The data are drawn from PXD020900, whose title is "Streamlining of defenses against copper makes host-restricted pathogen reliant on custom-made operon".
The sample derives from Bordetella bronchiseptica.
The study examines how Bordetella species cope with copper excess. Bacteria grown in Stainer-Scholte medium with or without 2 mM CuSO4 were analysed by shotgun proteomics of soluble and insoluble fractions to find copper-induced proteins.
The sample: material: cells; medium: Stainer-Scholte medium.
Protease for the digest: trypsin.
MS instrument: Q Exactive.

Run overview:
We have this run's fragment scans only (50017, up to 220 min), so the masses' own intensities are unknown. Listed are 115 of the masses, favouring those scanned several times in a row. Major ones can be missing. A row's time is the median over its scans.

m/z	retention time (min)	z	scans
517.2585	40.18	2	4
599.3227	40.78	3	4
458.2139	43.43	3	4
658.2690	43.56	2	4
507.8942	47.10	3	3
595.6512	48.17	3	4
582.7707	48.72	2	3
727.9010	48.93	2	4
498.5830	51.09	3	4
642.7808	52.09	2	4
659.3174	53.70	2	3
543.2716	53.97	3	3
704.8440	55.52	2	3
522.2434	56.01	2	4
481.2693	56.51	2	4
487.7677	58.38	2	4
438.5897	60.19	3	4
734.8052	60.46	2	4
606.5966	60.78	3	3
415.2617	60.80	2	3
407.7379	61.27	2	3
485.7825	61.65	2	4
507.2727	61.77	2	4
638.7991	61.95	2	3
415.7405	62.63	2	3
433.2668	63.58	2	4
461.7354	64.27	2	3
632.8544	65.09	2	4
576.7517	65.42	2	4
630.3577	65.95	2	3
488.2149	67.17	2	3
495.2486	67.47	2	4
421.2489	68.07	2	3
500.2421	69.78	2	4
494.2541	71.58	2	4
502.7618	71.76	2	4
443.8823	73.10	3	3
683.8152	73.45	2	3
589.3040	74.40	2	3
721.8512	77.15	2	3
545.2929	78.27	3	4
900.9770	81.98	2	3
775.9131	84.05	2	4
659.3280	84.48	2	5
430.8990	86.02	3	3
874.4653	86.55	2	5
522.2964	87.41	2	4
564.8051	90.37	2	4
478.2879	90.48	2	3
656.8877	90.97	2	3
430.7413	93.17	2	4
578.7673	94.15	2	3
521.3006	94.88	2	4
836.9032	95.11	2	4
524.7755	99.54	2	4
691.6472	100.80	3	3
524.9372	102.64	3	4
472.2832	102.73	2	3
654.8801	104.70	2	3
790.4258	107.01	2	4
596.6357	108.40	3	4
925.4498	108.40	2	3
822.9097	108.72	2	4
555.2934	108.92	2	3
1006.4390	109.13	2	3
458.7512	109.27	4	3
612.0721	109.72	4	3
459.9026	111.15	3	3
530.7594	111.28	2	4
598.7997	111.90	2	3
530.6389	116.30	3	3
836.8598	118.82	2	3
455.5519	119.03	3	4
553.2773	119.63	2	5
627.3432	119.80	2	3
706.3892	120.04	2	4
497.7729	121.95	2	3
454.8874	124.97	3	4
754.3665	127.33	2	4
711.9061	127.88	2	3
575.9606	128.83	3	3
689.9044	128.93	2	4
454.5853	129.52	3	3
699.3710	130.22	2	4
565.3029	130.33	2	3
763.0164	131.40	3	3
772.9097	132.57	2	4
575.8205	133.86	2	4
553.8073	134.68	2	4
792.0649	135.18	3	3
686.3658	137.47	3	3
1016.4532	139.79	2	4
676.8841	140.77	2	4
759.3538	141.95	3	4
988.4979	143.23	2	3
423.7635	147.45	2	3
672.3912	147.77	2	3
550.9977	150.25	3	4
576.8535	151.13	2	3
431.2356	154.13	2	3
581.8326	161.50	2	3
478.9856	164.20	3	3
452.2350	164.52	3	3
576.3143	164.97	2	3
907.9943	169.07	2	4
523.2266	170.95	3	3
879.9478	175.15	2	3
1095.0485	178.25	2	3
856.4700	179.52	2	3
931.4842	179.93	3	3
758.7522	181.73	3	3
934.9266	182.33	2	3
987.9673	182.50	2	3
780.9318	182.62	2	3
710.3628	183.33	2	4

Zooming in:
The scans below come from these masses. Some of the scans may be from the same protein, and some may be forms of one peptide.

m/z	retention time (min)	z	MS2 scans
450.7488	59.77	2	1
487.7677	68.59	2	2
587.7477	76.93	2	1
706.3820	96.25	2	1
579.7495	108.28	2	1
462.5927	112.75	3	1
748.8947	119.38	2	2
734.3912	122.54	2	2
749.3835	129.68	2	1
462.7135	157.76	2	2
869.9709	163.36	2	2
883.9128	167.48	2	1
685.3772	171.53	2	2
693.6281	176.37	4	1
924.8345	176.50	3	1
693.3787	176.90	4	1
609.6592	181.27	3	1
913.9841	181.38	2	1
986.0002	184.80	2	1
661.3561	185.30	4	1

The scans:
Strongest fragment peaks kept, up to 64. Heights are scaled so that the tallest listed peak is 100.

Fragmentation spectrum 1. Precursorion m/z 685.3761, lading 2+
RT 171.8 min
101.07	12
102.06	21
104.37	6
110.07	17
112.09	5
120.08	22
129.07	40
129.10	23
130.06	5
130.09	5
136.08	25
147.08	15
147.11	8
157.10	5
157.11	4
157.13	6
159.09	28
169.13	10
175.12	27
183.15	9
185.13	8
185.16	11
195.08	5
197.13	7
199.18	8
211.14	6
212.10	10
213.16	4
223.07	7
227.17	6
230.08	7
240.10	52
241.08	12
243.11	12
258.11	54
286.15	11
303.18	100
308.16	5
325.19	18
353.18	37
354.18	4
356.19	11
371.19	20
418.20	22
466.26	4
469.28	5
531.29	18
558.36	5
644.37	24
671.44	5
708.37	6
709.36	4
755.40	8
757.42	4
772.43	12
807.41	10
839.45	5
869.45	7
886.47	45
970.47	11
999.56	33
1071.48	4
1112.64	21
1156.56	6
Fragment assignments: y1 = 175.12 | y2 = 303.18 | y3 = 418.20 | y4 = 531.29 | y5 = 644.37 | y6 = 772.43 | y7 = 886.47 | y8 = 999.56 | y9 = 1112.64 | b2 = 258.11 | b3 = 371.19 | b7 = 839.45 | y1-H2O = 157.11 | y2-NH3 = 286.15 | y6-NH3 = 755.40 | y7-NH3 = 869.45 | b2-H2O = 240.10 | b2-NH3 = 241.08 | b3-H2O = 353.18 | b4-H2O = 466.26 | b6-H2O = 708.37 | a1 = 102.06 | int(LL-CO) = 199.18 | int(LL) = 227.17 | int(NQ) = 243.11 | int(LNQ) = 356.19 | int(QLLN) = 469.28 | Q immonium = 101.07 | R-NH3 immonium = 112.09
Potential peptides: {"EQLLNQLIDQR": 0.99}
Protein: Periplasmic chaperone PpiD (ppiD, A0A0H3LNN8)

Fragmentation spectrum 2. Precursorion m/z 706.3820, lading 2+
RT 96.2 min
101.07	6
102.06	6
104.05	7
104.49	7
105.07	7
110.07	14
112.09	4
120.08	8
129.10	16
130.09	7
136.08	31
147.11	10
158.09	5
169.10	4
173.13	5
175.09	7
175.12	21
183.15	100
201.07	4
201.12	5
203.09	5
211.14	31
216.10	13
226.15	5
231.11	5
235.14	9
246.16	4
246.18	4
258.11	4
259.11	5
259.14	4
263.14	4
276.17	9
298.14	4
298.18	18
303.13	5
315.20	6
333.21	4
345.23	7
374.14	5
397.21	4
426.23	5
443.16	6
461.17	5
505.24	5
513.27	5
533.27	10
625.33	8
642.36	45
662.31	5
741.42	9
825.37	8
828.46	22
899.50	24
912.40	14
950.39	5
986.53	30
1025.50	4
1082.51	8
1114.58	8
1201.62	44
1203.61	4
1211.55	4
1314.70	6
Fragment assignments: y1 = 175.12 | y2 = 246.16 | y3 = 345.23 | y6 = 642.36 | y7 = 741.42 | y8 = 828.46 | y9 = 899.50 | y10 = 986.53 | y11 = 1114.58 | y12 = 1201.62 | y13 = 1314.70 | b2 = 211.14 | b3 = 298.18 | b4 = 426.23 | b5 = 513.27 | y1-NH3 = 158.09 | y6-NH3 = 625.33 | a2 = 183.15 | int(PA) = 169.10 | int(IS-CO) = 173.13 | int(IS) = 201.12 | int(SQ) = 216.10 | int(PAE) = 298.14 | int(SQS) = 303.13 | int(VPAE) = 397.21 | Q immonium = 101.07 | E immonium = 102.06 | R-NH3 immonium = 112.09
Potential peptides: {"PISQSASVPAEVAR": 0.99}
Protein: Periplasmic chaperone PpiD (ppiD, A0A0H3LNN8)

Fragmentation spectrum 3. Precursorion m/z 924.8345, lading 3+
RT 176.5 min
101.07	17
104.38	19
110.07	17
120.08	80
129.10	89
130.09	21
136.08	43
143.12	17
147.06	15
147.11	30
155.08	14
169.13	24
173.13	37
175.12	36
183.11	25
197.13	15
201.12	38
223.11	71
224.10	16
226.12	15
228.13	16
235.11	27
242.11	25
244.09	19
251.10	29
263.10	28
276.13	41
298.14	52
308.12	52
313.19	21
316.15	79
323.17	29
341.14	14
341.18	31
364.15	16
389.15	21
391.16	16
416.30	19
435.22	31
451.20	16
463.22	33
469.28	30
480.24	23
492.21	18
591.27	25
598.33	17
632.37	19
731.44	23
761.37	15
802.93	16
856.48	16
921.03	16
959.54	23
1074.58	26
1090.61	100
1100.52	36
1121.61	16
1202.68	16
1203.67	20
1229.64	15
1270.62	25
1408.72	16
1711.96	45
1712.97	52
Fragment assignments: y1 = 147.11 | y3 = 416.30 | y5 = 632.37 | y6 = 731.44 | y8 = 959.54 | y9 = 1074.58 | y10 = 1202.68 | y15 = 1711.96 | y15^2 = 856.48 | y20^2 = 1090.61 | b2 = 201.12 | b3 = 316.15 | b4 = 463.22 | b5 = 591.27 | y1-H2O = 129.10 | y1-NH3 = 130.09 | b2-H2O = 183.11 | b3-H2O = 298.14 | a2 = 173.13 | a4 = 435.22 | int(PGS-H2O) = 224.10 | int(PGS) = 242.11 | int(PGSV) = 341.18 | int(TDF) = 364.15 | int(DFQ) = 391.16 | int(PGSVK) = 469.28 | int(TDFQ) = 492.21 | Q immonium = 101.07 | F immonium = 120.08 | y15 M+1 = 1712.97
Potential peptides: {"VTDFQPGSVKPLAEVKDEVVSEIRK at M+2": 0.95, "VTDFQ(deam)PGSVKPLAEVKDEVVSEIRK at M+1": 0.05}
Protein: Periplasmic chaperone PpiD (ppiD, A0A0H3LNN8)

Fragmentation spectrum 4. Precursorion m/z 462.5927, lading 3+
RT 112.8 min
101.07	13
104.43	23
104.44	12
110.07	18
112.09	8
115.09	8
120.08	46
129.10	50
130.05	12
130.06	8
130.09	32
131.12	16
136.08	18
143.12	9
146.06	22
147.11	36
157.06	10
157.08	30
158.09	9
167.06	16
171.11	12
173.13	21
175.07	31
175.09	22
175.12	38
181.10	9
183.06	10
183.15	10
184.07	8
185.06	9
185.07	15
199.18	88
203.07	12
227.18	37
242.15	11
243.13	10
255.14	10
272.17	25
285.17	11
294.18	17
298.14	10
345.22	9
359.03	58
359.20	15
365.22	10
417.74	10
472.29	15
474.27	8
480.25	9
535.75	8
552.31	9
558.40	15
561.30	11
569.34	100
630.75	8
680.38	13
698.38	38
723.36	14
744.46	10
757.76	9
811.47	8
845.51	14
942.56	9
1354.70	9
Fragment assignments: y1 = 147.11 | y5 = 558.40 | y7 = 744.46 | y8 = 845.51 | y9 = 942.56 | b2 = 203.07 | y1-H2O = 129.10 | y1-NH3 = 130.09 | b2-H2O = 185.06 | b3-H2O = 298.14 | a2 = 175.07 | Q immonium = 101.07
Potential peptides: {"DSLQPTADKLGLK": 0.90}
Protein: Periplasmic chaperone PpiD (ppiD, A0A0H3LNN8)
Likely interfering peptide: LLEPLSPR/2 at m/z 462.78, with y1 = 175.12 | b2 = 227.18 | y2 = 272.17 | y3 = 359.20 | y4 = 472.29 | y5 = 569.34 | y6 = 698.38 | y7 = 811.47

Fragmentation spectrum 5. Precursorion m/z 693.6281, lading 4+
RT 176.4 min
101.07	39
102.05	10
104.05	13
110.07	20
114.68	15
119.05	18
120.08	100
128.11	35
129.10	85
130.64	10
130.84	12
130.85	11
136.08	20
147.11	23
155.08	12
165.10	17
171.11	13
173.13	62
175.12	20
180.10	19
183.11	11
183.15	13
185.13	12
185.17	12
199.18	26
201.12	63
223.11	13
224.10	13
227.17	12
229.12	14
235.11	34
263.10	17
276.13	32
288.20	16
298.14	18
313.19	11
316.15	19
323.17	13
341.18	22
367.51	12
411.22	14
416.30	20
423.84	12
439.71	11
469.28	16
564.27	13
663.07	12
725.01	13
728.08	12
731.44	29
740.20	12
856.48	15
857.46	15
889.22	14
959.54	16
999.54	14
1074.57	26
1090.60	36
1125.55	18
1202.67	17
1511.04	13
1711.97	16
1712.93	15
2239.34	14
Fragment assignments: y1 = 147.11 | y3 = 416.30 | y6 = 731.44 | y8 = 959.54 | y9 = 1074.57 | y10 = 1202.67 | y15 = 1711.97 | y15^2 = 856.48 | y20^2 = 1090.60 | y23^3 = 857.46 | b2 = 201.12 | b3 = 316.15 | y1-H2O = 129.10 | b2-H2O = 183.11 | b3-H2O = 298.14 | a2 = 173.13 | int(PGSV) = 341.18 | int(PLAE) = 411.22 | int(PGSVK) = 469.28 | Q immonium = 101.07 | E immonium = 102.05 | F immonium = 120.08
Potential peptides: {"VTDFQPGSVKPLAEVKDEVVSEIRK at M+1": 0.80, "VTDFQ(deam)PGSVKPLAEVKDEVVSEIRK": 0.10}
Protein: Periplasmic chaperone PpiD (ppiD, A0A0H3LNN8)

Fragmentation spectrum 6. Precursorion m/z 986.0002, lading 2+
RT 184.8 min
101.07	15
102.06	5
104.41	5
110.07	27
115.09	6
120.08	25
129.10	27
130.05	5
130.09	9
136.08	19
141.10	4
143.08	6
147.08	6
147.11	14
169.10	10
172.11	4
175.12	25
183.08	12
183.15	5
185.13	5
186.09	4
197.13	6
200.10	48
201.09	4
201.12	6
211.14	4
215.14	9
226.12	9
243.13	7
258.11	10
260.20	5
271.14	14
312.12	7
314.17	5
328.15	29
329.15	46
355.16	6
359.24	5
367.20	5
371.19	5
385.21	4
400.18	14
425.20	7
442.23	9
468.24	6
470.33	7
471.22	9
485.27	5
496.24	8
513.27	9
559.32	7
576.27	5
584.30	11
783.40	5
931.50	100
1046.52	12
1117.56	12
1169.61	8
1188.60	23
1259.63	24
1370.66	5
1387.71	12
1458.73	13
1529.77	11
Fragment assignments: y1 = 175.12 | y3 = 359.24 | y5 = 559.32 | y9 = 931.50 | y10 = 1046.52 | y11 = 1117.56 | y12 = 1188.60 | y13 = 1259.63 | y15 = 1458.73 | y16 = 1529.77 | b2 = 200.10 | b3 = 329.15 | b4 = 442.23 | b5 = 513.27 | b6 = 584.30 | b8 = 783.40 | y14-NH3 = 1370.66 | b2-NH3 = 183.08 | b3-NH3 = 312.12 | b4-NH3 = 425.20 | b5-NH3 = 496.24 | a2 = 172.11 | int(AA-CO) = 115.09 | int(PA-CO) = 141.10 | int(AA) = 143.08 | int(PA) = 169.10 | int(IA) = 185.13 | int(AE) = 201.09 | int(EI-CO) = 215.14 | int(PAG) = 226.12 | int(EI) = 243.13 | int(QE) = 258.11 | int(AAQ) = 271.14 | int(EIA) = 314.17 | int(AADP) = 355.16 | int(QEI) = 371.19 | int(EIAA) = 385.21 | Q immonium = 101.07 | E immonium = 102.06 | F immonium = 120.08
Potential peptides: {"AQEIAAQAAADPAGFAELAR": 0.99}
Protein: Periplasmic chaperone PpiD (ppiD, A0A0H3LNN8)

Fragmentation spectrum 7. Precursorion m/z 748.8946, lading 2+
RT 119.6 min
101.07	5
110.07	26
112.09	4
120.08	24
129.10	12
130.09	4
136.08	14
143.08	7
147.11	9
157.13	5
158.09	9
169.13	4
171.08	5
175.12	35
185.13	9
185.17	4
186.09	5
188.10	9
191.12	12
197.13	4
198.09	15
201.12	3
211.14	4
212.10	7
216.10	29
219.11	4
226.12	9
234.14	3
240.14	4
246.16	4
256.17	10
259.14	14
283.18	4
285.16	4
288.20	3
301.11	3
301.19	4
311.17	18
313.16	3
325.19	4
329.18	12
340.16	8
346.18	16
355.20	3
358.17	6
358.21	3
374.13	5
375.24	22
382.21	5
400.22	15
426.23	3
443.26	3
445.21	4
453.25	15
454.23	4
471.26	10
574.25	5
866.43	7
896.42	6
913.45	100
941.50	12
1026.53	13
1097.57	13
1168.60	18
Fragment assignments: y1 = 175.12 | y3 = 346.18 | y8 = 913.45 | y9 = 1026.53 | y10 = 1097.57 | y11 = 1168.60 | b2 = 216.10 | b3 = 329.18 | b4 = 400.22 | b5 = 471.26 | y1-NH3 = 158.09 | y8-NH3 = 896.42 | b2-H2O = 198.09 | b3-H2O = 311.17 | b4-H2O = 382.21 | b5-H2O = 453.25 | b5-NH3 = 454.23 | a2 = 188.10 | a3 = 301.19 | a5 = 443.26 | int(AA) = 143.08 | int(IA-CO) = 157.13 | int(IA) = 185.13 | int(IP) = 211.14 | int(PQ) = 226.12 | int(IAA) = 256.17 | int(PQV) = 325.19 | Q immonium = 101.07 | R-NH3 immonium = 112.09
Potential peptides: {"NTIAAIPQVQDNGR": 0.99}
Protein: Periplasmic chaperone PpiD (ppiD, A0A0H3LNN8)

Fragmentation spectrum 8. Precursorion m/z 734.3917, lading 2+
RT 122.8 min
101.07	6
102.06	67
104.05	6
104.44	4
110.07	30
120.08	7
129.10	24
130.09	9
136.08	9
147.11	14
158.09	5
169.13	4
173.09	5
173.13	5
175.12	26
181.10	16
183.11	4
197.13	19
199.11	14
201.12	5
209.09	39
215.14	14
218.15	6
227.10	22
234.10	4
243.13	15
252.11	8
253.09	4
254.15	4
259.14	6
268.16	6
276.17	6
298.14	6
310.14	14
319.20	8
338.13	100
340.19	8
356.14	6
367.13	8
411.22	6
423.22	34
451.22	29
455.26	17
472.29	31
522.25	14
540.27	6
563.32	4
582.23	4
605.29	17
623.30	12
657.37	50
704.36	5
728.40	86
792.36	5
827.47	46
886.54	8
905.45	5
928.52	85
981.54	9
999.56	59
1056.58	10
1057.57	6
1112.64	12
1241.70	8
Fragment assignments: y1 = 175.12 | y2 = 276.17 | y4 = 472.29 | y6 = 657.37 | y7 = 728.40 | y8 = 827.47 | y9 = 928.52 | y10 = 999.56 | y11 = 1112.64 | b2 = 227.10 | b3 = 356.14 | b5 = 540.27 | y1-NH3 = 158.09 | y2-NH3 = 259.14 | y4-NH3 = 455.26 | y10-H2O = 981.54 | b2-H2O = 209.09 | b3-H2O = 338.13 | b4-H2O = 451.22 | b5-H2O = 522.25 | b6-H2O = 623.30 | a1 = 102.06 | a2 = 199.11 | int(PV-CO) = 169.13 | int(AT) = 173.09 | int(TV-CO) = 173.13 | int(TV-H2O) = 183.11 | int(PV) = 197.13 | int(TV) = 201.12 | int(EL-CO) = 215.14 | int(EL) = 243.13 | int(PEL) = 340.19 | int(PELA) = 411.22 | Q immonium = 101.07
Potential peptides: {"EPELATVAGQPVTR": 0.99}
Protein: Periplasmic chaperone PpiD (ppiD, A0A0H3LNN8)
Likely interfering peptide: GGHDNTPIIMLTAK/2 at m/z 734.39, with y1 = 147.11 | y2 = 218.15 | b3 = 252.11 | y3 = 319.20 | b4 = 367.13 | y5 = 563.32 | b6 = 582.23 | b8 = 792.36 | y8 = 886.54 | b9 = 905.45

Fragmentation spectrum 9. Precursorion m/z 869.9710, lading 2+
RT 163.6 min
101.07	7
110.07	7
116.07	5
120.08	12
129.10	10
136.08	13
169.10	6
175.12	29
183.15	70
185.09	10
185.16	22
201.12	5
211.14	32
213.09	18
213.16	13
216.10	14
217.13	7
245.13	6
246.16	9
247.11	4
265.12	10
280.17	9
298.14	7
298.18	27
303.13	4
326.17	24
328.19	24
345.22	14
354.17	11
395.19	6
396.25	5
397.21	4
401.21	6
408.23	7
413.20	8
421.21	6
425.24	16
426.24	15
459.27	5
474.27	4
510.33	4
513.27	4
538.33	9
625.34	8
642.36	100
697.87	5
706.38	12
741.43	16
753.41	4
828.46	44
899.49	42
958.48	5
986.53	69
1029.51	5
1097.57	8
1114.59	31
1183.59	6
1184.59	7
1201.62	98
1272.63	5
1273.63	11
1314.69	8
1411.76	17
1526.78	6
Against scan 2, this peptide measures about 327.18 Da heavier. Recurring here: scan 2's y6, y7, y8, y9, y10, y11, y12 and y13. Shifted by that mass: that scan's b2 to 538.33 (b5 here), b4 to 753.41 (b7 here).
Fragment assignments: y1 = 175.12 | y2 = 246.16 | y3 = 345.22 | y4 = 474.27 | y6 = 642.36 | y7 = 741.43 | y8 = 828.46 | y9 = 899.49 | y10 = 986.53 | y11 = 1114.59 | y12 = 1201.62 | y13 = 1314.69 | y14 = 1411.76 | y14^2 = 706.38 | y15 = 1526.78 | b2 = 213.16 | b3 = 328.19 | b4 = 425.24 | b5 = 538.33 | b7 = 753.41 | y12-NH3 = 1184.59 | y14-NH3^2 = 697.87 | a2 = 185.16 | a5 = 510.33 | int(PA) = 169.10 | int(PI-CO) = 183.15 | int(DP-CO) = 185.09 | int(IS) = 201.12 | int(PI) = 211.14 | int(DP) = 213.09 | int(SQ) = 216.10 | int(PIS-H2O) = 280.17 | int(PAE) = 298.14 | int(PIS) = 298.18 | int(SQS) = 303.13 | int(LDP) = 326.17 | int(VPAE) = 397.21 | int(DPIS) = 413.20 | int(PISQ) = 426.24 | int(PISQS) = 513.27 | Q immonium = 101.07
Potential peptides: {"VLDPISQSASVPAEVAR": 0.99}
Protein: Periplasmic chaperone PpiD (ppiD, A0A0H3LNN8)

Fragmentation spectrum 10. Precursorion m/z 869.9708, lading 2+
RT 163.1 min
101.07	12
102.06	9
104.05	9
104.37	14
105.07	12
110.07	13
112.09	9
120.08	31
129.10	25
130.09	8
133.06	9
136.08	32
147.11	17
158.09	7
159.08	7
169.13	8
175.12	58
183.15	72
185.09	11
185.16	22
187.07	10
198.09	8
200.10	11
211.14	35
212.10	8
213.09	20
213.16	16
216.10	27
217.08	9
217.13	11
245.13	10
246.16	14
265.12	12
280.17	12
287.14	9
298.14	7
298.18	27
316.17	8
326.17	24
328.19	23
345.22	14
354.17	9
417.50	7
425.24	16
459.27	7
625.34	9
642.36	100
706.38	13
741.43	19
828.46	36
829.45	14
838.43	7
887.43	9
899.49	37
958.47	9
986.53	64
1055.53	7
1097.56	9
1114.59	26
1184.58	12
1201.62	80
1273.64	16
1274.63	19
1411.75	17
Same precursor as scan 9. Shared peaks include scan 9's y6, y8, y9, y10, y11, y12, y14 and y14^2.
Fragment assignments: y1 = 175.12 | y2 = 246.16 | y3 = 345.22 | y6 = 642.36 | y8 = 828.46 | y9 = 899.49 | y10 = 986.53 | y11 = 1114.59 | y12 = 1201.62 | y14 = 1411.75 | y14^2 = 706.38 | b2 = 213.16 | b3 = 328.19 | b4 = 425.24 | y1-NH3 = 158.09 | y11-NH3 = 1097.56 | y12-NH3 = 1184.58 | a2 = 185.16 | int(SA) = 159.08 | int(PI-CO) = 183.15 | int(DP-CO) = 185.09 | int(SQ-H2O) = 198.09 | int(PI) = 211.14 | int(DP) = 213.09 | int(SQ) = 216.10 | int(PIS-H2O) = 280.17 | int(QSA) = 287.14 | int(PAE) = 298.14 | int(PIS) = 298.18 | int(LDP) = 326.17 | Q immonium = 101.07 | E immonium = 102.06 | R-NH3 immonium = 112.09
Potential peptides: {"VLDPISQSASVPAEVAR": 0.99}
Protein: Periplasmic chaperone PpiD (ppiD, A0A0H3LNN8)

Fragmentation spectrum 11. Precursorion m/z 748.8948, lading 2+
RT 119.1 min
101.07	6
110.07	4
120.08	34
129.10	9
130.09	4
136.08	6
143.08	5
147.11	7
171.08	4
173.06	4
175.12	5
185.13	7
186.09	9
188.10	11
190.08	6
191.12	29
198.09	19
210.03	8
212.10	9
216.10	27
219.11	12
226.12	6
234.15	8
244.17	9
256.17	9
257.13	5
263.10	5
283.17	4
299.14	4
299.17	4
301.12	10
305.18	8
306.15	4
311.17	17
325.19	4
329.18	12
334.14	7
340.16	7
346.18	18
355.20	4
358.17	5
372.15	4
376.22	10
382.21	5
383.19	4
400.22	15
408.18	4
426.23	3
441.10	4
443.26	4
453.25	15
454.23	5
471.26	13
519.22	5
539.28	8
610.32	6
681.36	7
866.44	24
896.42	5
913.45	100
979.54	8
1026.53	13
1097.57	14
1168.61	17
Same precursor as scan 7. Shared peaks include that scan's b4, b5, y1, y3, y8, y9, y10 and y11.
Fragment assignments: y1 = 175.12 | y3 = 346.18 | y8 = 913.45 | y9 = 1026.53 | y10 = 1097.57 | y11 = 1168.61 | b2 = 216.10 | b3 = 329.18 | b4 = 400.22 | b5 = 471.26 | y8-NH3 = 896.42 | b2-H2O = 198.09 | b3-H2O = 311.17 | b4-H2O = 382.21 | b4-NH3 = 383.19 | b5-H2O = 453.25 | b5-NH3 = 454.23 | a2 = 188.10 | a5 = 443.26 | int(AA) = 143.08 | int(IA) = 185.13 | int(PQ) = 226.12 | int(IAA) = 256.17 | int(PQV) = 325.19 | Q immonium = 101.07
Potential peptides: {"NTIAAIPQVQDNGR": 0.99}
Protein: Periplasmic chaperone PpiD (ppiD, A0A0H3LNN8)

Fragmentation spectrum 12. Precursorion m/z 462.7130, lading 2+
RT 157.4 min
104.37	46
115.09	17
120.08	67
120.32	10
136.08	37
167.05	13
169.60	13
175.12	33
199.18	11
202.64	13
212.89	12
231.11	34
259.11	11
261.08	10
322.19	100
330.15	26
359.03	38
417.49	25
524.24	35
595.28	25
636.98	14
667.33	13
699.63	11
Fragment assignments: y1 = 175.12 | y2 = 322.19 | y4 = 524.24 | y5 = 595.28 | b2 = 259.11 | b3 = 330.15 | a2 = 231.11 | F immonium = 120.08
Potential peptides: {"(pyro)-QFAASDFR": 0.99}
Protein: Periplasmic chaperone PpiD (ppiD, A0A0H3LNN8)

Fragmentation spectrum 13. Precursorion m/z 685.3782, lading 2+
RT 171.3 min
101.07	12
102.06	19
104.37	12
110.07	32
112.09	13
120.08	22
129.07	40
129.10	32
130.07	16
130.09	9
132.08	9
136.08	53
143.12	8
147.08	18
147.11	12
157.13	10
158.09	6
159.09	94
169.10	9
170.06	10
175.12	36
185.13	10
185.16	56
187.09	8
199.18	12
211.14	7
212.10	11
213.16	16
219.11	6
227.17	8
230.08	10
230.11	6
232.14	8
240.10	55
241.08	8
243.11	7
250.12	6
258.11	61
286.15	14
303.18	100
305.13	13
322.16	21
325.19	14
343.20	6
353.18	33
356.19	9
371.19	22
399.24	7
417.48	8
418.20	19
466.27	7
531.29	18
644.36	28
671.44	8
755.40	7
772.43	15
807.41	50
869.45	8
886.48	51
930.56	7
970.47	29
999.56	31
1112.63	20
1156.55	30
The same precursor as scan 1. The peaks in common include that scan's y1, y2, y3, y4, y6, y7, y8 and y9.
Fragment assignments: y1 = 175.12 | y2 = 303.18 | y3 = 418.20 | y4 = 531.29 | y6 = 772.43 | y7 = 886.48 | y8 = 999.56 | y9 = 1112.63 | b2 = 258.11 | b3 = 371.19 | y1-NH3 = 158.09 | y2-NH3 = 286.15 | y7-NH3 = 869.45 | b2-H2O = 240.10 | b2-NH3 = 241.08 | b3-H2O = 353.18 | b4-H2O = 466.27 | a1 = 102.06 | a2 = 230.11 | a3 = 343.20 | int(LL-CO) = 199.18 | int(LL) = 227.17 | int(NQ) = 243.11 | int(LNQ) = 356.19 | Q immonium = 101.07 | R-NH3 immonium = 112.09
Potential peptides: {"EQLLNQLIDQR": 0.99}
Protein: Periplasmic chaperone PpiD (ppiD, A0A0H3LNN8)
Likely interfering peptide: LVWYYNNALGR/2 at m/z 684.86, with b2 = 213.16 | y2 = 232.14 | b3 = 399.24 | y7 = 807.41 | y8 = 970.47 | y9 = 1156.55

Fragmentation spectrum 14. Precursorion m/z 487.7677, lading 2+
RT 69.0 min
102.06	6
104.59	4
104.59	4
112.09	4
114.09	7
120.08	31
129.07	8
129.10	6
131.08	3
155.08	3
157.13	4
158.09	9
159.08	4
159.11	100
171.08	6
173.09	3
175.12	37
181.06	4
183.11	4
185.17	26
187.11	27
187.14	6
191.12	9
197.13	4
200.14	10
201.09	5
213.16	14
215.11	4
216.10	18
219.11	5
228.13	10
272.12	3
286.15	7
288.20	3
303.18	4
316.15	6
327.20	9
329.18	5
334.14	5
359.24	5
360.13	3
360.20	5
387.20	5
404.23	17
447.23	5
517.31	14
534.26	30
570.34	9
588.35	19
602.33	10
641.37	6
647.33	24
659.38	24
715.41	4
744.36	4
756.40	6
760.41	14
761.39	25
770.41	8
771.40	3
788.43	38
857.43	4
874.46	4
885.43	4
Fragment assignments: y1 = 175.12 | y2 = 303.18 | y3 = 404.23 | y4 = 517.31 | y5 = 588.35 | y6 = 659.38 | y7 = 788.43 | b2 = 187.11 | b3 = 316.15 | y1-NH3 = 158.09 | y2-NH3 = 286.15 | y3-NH3 = 387.20 | y5-H2O = 570.34 | y6-H2O = 641.37 | y7-H2O = 770.41 | y7-NH3 = 771.40 | a2 = 159.11 | int(EA-CO) = 173.09 | int(EA) = 201.09 | int(EAA) = 272.12 | E immonium = 102.06 | R-NH3 immonium = 112.09
Potential peptides: {"SVEAALTQR": 0.99}
Protein: Periplasmic chaperone PpiD (ppiD, A0A0H3LNN8)
Likely interfering peptide: TNLC(cam)QAIR/2 at m/z 488.26, with b2 = 216.10 | y2 = 288.20 | b3 = 329.18 | y3 = 359.24 | y5 = 647.33 | y6 = 760.41

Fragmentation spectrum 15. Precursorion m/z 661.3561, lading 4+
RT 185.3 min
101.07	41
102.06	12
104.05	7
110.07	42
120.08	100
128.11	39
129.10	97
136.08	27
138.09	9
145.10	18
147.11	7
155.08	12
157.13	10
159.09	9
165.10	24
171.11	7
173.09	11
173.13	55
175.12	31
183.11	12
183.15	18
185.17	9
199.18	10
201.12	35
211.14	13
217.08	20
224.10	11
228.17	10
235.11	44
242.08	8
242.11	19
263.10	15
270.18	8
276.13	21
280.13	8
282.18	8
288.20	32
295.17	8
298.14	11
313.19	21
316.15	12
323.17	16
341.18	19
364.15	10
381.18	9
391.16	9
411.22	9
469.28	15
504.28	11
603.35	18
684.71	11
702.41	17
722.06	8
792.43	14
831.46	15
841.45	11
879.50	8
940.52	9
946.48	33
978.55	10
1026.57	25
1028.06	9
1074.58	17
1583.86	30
Fragment assignments: y1 = 175.12 | y2 = 288.20 | y4 = 504.28 | y5 = 603.35 | y6 = 702.41 | y7 = 831.46 | y8 = 946.48 | y9 = 1074.58 | y14 = 1583.86 | y14^2 = 792.43 | y19^2 = 1026.57 | y19^3 = 684.71 | b2 = 201.12 | b3 = 316.15 | y17-H2O^2 = 940.52 | b2-H2O = 183.11 | b3-H2O = 298.14 | a2 = 173.13 | int(PGS-H2O) = 224.10 | int(PGS) = 242.11 | int(PLA) = 282.18 | int(PGSV) = 341.18 | int(TDF) = 364.15 | int(DFQ) = 391.16 | int(PLAE) = 411.22 | int(PGSVK) = 469.28 | Q immonium = 101.07 | E immonium = 102.06 | F immonium = 120.08
Potential peptides: {"VTDFQPGSVKPLAEVKDEVVSEIR": 0.99}
Protein: Periplasmic chaperone PpiD (ppiD, A0A0H3LNN8)

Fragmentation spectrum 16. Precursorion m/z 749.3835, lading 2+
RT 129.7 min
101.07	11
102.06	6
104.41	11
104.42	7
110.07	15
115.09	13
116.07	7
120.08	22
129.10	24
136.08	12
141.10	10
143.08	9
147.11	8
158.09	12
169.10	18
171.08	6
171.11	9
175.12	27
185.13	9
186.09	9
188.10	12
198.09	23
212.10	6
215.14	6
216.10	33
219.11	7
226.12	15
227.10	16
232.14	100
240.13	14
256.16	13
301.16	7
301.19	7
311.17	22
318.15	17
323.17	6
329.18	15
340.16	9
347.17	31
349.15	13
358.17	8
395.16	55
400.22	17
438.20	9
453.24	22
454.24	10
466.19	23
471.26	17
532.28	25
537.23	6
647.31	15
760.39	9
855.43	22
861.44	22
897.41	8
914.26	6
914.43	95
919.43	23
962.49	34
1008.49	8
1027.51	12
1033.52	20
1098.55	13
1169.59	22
Relative to scan 11, the neutral mass is about 0.98 Da heavier. Recurring here: that scan's b2, b3, b4, b5 and y1. Shifted by that mass: scan 11's y3 to 347.17, y8 to 914.43, y9 to 1027.51, y10 to 1098.55, y11 to 1169.59.
Fragment assignments: y1 = 175.12 | y2 = 232.14 | y3 = 347.17 | y8 = 914.43 | y9 = 1027.51 | y10 = 1098.55 | y11 = 1169.59 | b2 = 216.10 | b3 = 329.18 | b4 = 400.22 | b5 = 471.26 | y1-NH3 = 158.09 | y8-NH3 = 897.41 | b2-H2O = 198.09 | b3-H2O = 311.17 | b5-H2O = 453.24 | a2 = 188.10 | a3 = 301.19 | int(AA-CO) = 115.09 | int(AA) = 143.08 | int(IA) = 185.13 | int(TI) = 215.14 | int(PQ) = 226.12 | int(IAA) = 256.16 | Q immonium = 101.07
Potential peptides: {"NTIAAIPQVQDN(deam)GR": 0.99}
Protein: Periplasmic chaperone PpiD (ppiD, A0A0H3LNN8)

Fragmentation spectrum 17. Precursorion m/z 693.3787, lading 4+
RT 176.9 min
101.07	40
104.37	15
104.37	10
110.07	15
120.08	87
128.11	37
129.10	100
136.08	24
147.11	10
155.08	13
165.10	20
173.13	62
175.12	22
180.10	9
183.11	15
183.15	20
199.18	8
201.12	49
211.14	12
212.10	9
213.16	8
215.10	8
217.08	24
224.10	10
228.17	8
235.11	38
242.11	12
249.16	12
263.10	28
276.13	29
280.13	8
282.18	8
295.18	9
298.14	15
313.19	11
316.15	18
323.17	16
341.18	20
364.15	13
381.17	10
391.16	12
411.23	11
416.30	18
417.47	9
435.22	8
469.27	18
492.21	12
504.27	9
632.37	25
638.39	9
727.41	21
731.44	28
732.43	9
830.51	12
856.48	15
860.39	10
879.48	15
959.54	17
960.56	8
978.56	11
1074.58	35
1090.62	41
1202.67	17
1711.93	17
Compared with scan 15, the neutral mass is about 128.09 Da heavier. Recurring here: that scan's b2 and b3. Shifted by that mass: scan 15's y2 to 416.30 (y3 here), y4 to 632.37 (y5 here), y5 to 731.44 (y6 here), y6 to 830.51 (y7 here), y7 to 959.54 (y8 here).
Fragment assignments: y1 = 147.11 | y3 = 416.30 | y5 = 632.37 | y6 = 731.44 | y7 = 830.51 | y8 = 959.54 | y9 = 1074.58 | y10 = 1202.67 | y15^2 = 856.48 | y20^2 = 1090.62 | y20^3 = 727.41 | b2 = 201.12 | b3 = 316.15 | y1-H2O = 129.10 | b2-H2O = 183.11 | b3-H2O = 298.14 | a2 = 173.13 | int(PGS-H2O) = 224.10 | int(PGS) = 242.11 | int(PLA) = 282.18 | int(PGSV) = 341.18 | int(TDF) = 364.15 | int(DFQ) = 391.16 | int(PLAE) = 411.23 | int(PGSVK) = 469.27 | int(TDFQ) = 492.21 | int(PLAEVK) = 638.39 | Q immonium = 101.07 | F immonium = 120.08
Potential peptides: {"VTDFQPGSVKPLAEVKDEVVSEIRK": 0.99}
Protein: Periplasmic chaperone PpiD (ppiD, A0A0H3LNN8)

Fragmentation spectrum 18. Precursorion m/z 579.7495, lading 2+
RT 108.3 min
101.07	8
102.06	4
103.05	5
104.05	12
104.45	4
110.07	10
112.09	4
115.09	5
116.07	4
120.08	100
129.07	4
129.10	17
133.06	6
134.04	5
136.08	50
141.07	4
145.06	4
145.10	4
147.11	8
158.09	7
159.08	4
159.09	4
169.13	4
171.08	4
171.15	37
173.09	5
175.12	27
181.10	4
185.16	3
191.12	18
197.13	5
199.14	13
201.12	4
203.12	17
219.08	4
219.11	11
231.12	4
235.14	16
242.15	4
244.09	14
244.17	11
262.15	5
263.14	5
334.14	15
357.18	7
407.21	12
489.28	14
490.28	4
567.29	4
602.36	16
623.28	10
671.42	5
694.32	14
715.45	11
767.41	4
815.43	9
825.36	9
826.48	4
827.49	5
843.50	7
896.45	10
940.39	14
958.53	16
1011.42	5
Fragment assignments: y1 = 175.12 | y3 = 407.21 | y5 = 623.28 | y6 = 694.32 | y7 = 825.36 | y8 = 940.39 | y9 = 1011.42 | b2 = 219.11 | b3 = 334.14 | y1-NH3 = 158.09 | a2 = 191.12 | M immonium = 104.05 | R-NH3 immonium = 112.09 | F immonium = 120.08
Potential peptides: {"FADMATDMTR": 0.99}
Protein: Periplasmic chaperone PpiD (ppiD, A0A0H3LNN8)
Likely interfering peptide: VVDQLIVQSR/2 at m/z 578.84, with b2 = 199.14 | y2 = 262.15 | y5 = 602.36 | y6 = 715.45 | y7 = 843.50 | y8 = 958.53

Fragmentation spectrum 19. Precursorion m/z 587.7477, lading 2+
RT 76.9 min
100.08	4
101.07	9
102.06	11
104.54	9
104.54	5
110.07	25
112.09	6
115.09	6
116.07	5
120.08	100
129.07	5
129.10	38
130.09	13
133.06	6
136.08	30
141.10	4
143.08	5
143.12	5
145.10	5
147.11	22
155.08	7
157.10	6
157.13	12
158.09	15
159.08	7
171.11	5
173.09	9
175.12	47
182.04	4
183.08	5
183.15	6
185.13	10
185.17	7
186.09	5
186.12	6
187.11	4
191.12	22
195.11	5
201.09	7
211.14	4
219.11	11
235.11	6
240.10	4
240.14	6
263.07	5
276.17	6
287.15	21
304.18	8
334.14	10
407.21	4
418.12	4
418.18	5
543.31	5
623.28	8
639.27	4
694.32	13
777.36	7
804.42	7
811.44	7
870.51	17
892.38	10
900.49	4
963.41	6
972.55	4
Against scan 18, this peptide measures about 16.00 Da heavier. The peaks in common include that scan's b2, b3, y1, y3, y5 and y6.
Fragment assignments: y1 = 175.12 | y2 = 276.17 | y3 = 407.21 | y5 = 623.28 | y6 = 694.32 | b2 = 219.11 | b3 = 334.14 | y1-NH3 = 158.09 | y7-CH4SO = 777.36 | y8-CH4SO = 892.38 | a2 = 191.12 | R-NH3 immonium = 112.09 | F immonium = 120.08
Potential peptides: {"FADM(ox)ATDMTR": 0.99}
Protein: Periplasmic chaperone PpiD (ppiD, A0A0H3LNN8)

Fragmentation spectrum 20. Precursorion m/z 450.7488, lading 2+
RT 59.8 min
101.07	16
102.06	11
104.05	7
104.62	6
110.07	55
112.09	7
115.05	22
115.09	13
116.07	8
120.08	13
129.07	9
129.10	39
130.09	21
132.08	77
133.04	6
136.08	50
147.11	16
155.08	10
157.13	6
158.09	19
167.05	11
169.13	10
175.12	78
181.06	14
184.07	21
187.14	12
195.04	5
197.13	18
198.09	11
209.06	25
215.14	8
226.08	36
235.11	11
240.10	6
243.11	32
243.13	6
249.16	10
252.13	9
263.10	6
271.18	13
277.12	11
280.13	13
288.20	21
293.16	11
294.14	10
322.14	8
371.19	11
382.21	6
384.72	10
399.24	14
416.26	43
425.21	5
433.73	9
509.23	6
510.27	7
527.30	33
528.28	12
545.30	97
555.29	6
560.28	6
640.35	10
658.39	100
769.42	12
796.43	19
Fragment assignments: y1 = 175.12 | y2 = 288.20 | y3 = 416.26 | y4 = 545.30 | y5 = 658.39 | b2 = 243.11 | y1-NH3 = 158.09 | y2-NH3 = 271.18 | y3-NH3 = 399.24 | y4-H2O = 527.30 | y6-NH3 = 769.42 | y6-H2O^2 = 384.72 | b2-NH3 = 226.08 | int(LE-CO) = 215.14 | int(LE) = 243.13 | int(QLE) = 371.19 | Q immonium = 101.07 | E immonium = 102.06 | R-NH3 immonium = 112.09
Potential peptides: {"NQLEQLR": 0.99}
Protein: Periplasmic chaperone PpiD (ppiD, A0A0H3LNN8)

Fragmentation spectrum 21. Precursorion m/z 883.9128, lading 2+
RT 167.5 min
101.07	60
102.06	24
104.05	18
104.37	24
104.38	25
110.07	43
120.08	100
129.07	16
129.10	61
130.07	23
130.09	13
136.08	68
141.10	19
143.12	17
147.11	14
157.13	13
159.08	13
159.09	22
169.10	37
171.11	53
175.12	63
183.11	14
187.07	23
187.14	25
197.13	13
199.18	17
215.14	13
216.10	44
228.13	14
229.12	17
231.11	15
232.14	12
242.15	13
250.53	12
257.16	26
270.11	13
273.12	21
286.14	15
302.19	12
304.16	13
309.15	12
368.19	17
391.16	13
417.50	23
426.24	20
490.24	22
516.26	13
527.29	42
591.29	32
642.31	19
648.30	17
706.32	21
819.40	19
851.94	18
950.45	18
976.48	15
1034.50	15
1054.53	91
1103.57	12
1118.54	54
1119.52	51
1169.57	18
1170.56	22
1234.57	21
Fragment assignments: y1 = 175.12 | y4 = 490.24 | y5 = 591.29 | y6 = 706.32 | y7 = 819.40 | y8 = 950.45 | y10 = 1118.54 | b2 = 171.11 | b6 = 648.30 | y4-CH4SO = 426.24 | y5-CH4SO = 527.29 | y10-CH4SO = 1054.53 | y11-CH4SO = 1169.57 | b4-H2O = 368.19 | a2 = 143.12 | int(GSQ) = 273.12 | int(QFD) = 391.16 | Q immonium = 101.07 | M immonium = 104.05 | F immonium = 120.08 | y11-CH4SO M+1 = 1170.56
Potential peptides: {"LGSQFDPAMIDTPAM(ox)R at M+1": 0.99}
Protein: Periplasmic chaperone PpiD (ppiD, A0A0H3LNN8)

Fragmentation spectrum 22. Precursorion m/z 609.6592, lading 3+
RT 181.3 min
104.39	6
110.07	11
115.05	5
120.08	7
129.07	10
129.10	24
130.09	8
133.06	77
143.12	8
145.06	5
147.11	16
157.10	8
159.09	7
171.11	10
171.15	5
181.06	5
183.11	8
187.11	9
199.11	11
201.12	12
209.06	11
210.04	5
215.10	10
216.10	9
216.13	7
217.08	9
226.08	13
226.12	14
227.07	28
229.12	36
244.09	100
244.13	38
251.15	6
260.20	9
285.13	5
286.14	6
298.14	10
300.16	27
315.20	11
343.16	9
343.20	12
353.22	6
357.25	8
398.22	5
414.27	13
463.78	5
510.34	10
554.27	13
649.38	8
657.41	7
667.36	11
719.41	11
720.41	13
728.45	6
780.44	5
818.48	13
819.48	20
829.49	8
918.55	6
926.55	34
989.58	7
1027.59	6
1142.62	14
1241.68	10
Fragment assignments: y1 = 147.11 | y2 = 260.20 | y4 = 510.34 | y5 = 657.41 | y6 = 728.45 | y7 = 829.49 | y8 = 926.55 | y8^2 = 463.78 | y9 = 1027.59 | y10 = 1142.62 | y11 = 1241.68 | b2 = 244.09 | b3 = 343.16 | y1-H2O = 129.10 | y1-NH3 = 130.09 | b2-H2O = 226.08 | b2-NH3 = 227.07 | a2 = 216.10 | int(VSG-H2O) = 226.12 | int(VSG) = 244.13 | int(VSGV) = 343.20 | int(FHI) = 398.22 | int(PTAFH) = 554.27 | H immonium = 110.07 | F immonium = 120.08
Potential peptides: {"DQVSGVVDTPTAFHILK": 0.99}
Protein: Periplasmic chaperone PpiD (ppiD, A0A0H3LNN8)
Likely interfering peptide: LDAVVASFGPLK/2 at m/z 608.85, with b2 = 229.12 | b3 = 300.16 | y3 = 357.25 | y4 = 414.27 | y7 = 719.41 | y8 = 818.48

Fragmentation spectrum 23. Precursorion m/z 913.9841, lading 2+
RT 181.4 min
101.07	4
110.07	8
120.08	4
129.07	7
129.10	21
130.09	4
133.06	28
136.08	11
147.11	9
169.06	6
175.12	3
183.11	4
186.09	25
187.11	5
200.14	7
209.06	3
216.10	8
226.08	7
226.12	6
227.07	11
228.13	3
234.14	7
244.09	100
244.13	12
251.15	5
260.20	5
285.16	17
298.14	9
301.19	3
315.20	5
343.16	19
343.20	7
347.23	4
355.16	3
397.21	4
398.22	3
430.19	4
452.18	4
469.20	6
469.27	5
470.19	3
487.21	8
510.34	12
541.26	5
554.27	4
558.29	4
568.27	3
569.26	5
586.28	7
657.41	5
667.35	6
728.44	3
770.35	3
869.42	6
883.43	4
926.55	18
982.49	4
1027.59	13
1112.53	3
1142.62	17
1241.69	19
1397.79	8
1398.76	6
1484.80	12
Same neutral mass as scan 22, in a different charge state and at about the same time. The peaks in common include scan 22's y2, y4, y5, y6, y8, y9, y10 and y11.
Fragment assignments: y1 = 147.11 | y2 = 260.20 | y4 = 510.34 | y5 = 657.41 | y6 = 728.44 | y8 = 926.55 | y9 = 1027.59 | y10 = 1142.62 | y11 = 1241.69 | y14 = 1484.80 | b2 = 244.09 | b3 = 343.16 | b4 = 430.19 | b5 = 487.21 | b6 = 586.28 | y1-H2O = 129.10 | y1-NH3 = 130.09 | b2-H2O = 226.08 | b2-NH3 = 227.07 | b5-H2O = 469.20 | b5-NH3 = 470.19 | b6-H2O = 568.27 | b6-NH3 = 569.26 | a2 = 216.10 | a6 = 558.29 | int(VS) = 187.11 | int(QV-CO) = 200.14 | int(VSG-H2O) = 226.12 | int(QV) = 228.13 | int(VSG) = 244.13 | int(HI) = 251.15 | int(VSGV) = 343.20 | int(FHI) = 398.22 | int(PTAFH) = 554.27 | int(PTAFHI) = 667.35 | Q immonium = 101.07 | H immonium = 110.07 | F immonium = 120.08
Potential peptides: {"DQVSGVVDTPTAFHILK": 0.99}
Protein: Periplasmic chaperone PpiD (ppiD, A0A0H3LNN8)

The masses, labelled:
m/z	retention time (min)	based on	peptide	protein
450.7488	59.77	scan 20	NQLEQLR	ppiD
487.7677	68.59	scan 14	SVEAALTQR	ppiD
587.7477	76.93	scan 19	FADM(ox)ATDMTR	ppiD
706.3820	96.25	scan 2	PISQSASVPAEVAR	ppiD
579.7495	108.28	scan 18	FADMATDMTR	ppiD
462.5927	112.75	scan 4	DSLQPTADKLGLK	ppiD
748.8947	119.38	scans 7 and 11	NTIAAIPQVQDNGR	ppiD
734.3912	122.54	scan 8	EPELATVAGQPVTR	ppiD
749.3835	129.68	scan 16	NTIAAIPQVQDN(deam)GR	ppiD
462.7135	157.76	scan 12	(pyro)-QFAASDFR	ppiD
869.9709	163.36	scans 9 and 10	VLDPISQSASVPAEVAR	ppiD
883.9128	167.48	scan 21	LGSQFDPAMIDTPAM(ox)R at M+1	ppiD
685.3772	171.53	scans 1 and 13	EQLLNQLIDQR	ppiD
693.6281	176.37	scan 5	VTDFQPGSVKPLAEVKDEVVSEIRK at M+1 (uncertain)	ppiD
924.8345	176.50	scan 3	VTDFQPGSVKPLAEVKDEVVSEIRK at M+2	ppiD
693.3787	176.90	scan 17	VTDFQPGSVKPLAEVKDEVVSEIRK	ppiD
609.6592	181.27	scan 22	DQVSGVVDTPTAFHILK	ppiD
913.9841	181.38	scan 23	DQVSGVVDTPTAFHILK	ppiD
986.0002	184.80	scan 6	AQEIAAQAAADPAGFAELAR	ppiD
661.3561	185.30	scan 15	VTDFQPGSVKPLAEVKDEVVSEIR	ppiD

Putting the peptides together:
- Scans 1, 2, 3, 4, 5, 6, 7, 8, 9, 10, 11, 12, 13, 14, 15, 16, 17, 18, 19, 20, 21, 22 and 23: 15 peptides of Periplasmic chaperone PpiD (ppiD, A0A0H3LNN8). These scans cover residues 59-72, 81-87, 90-116, 136-149, 182-207, 214-221, 313-332, 366-407, 414-423 and 430-442 of its 671 residues.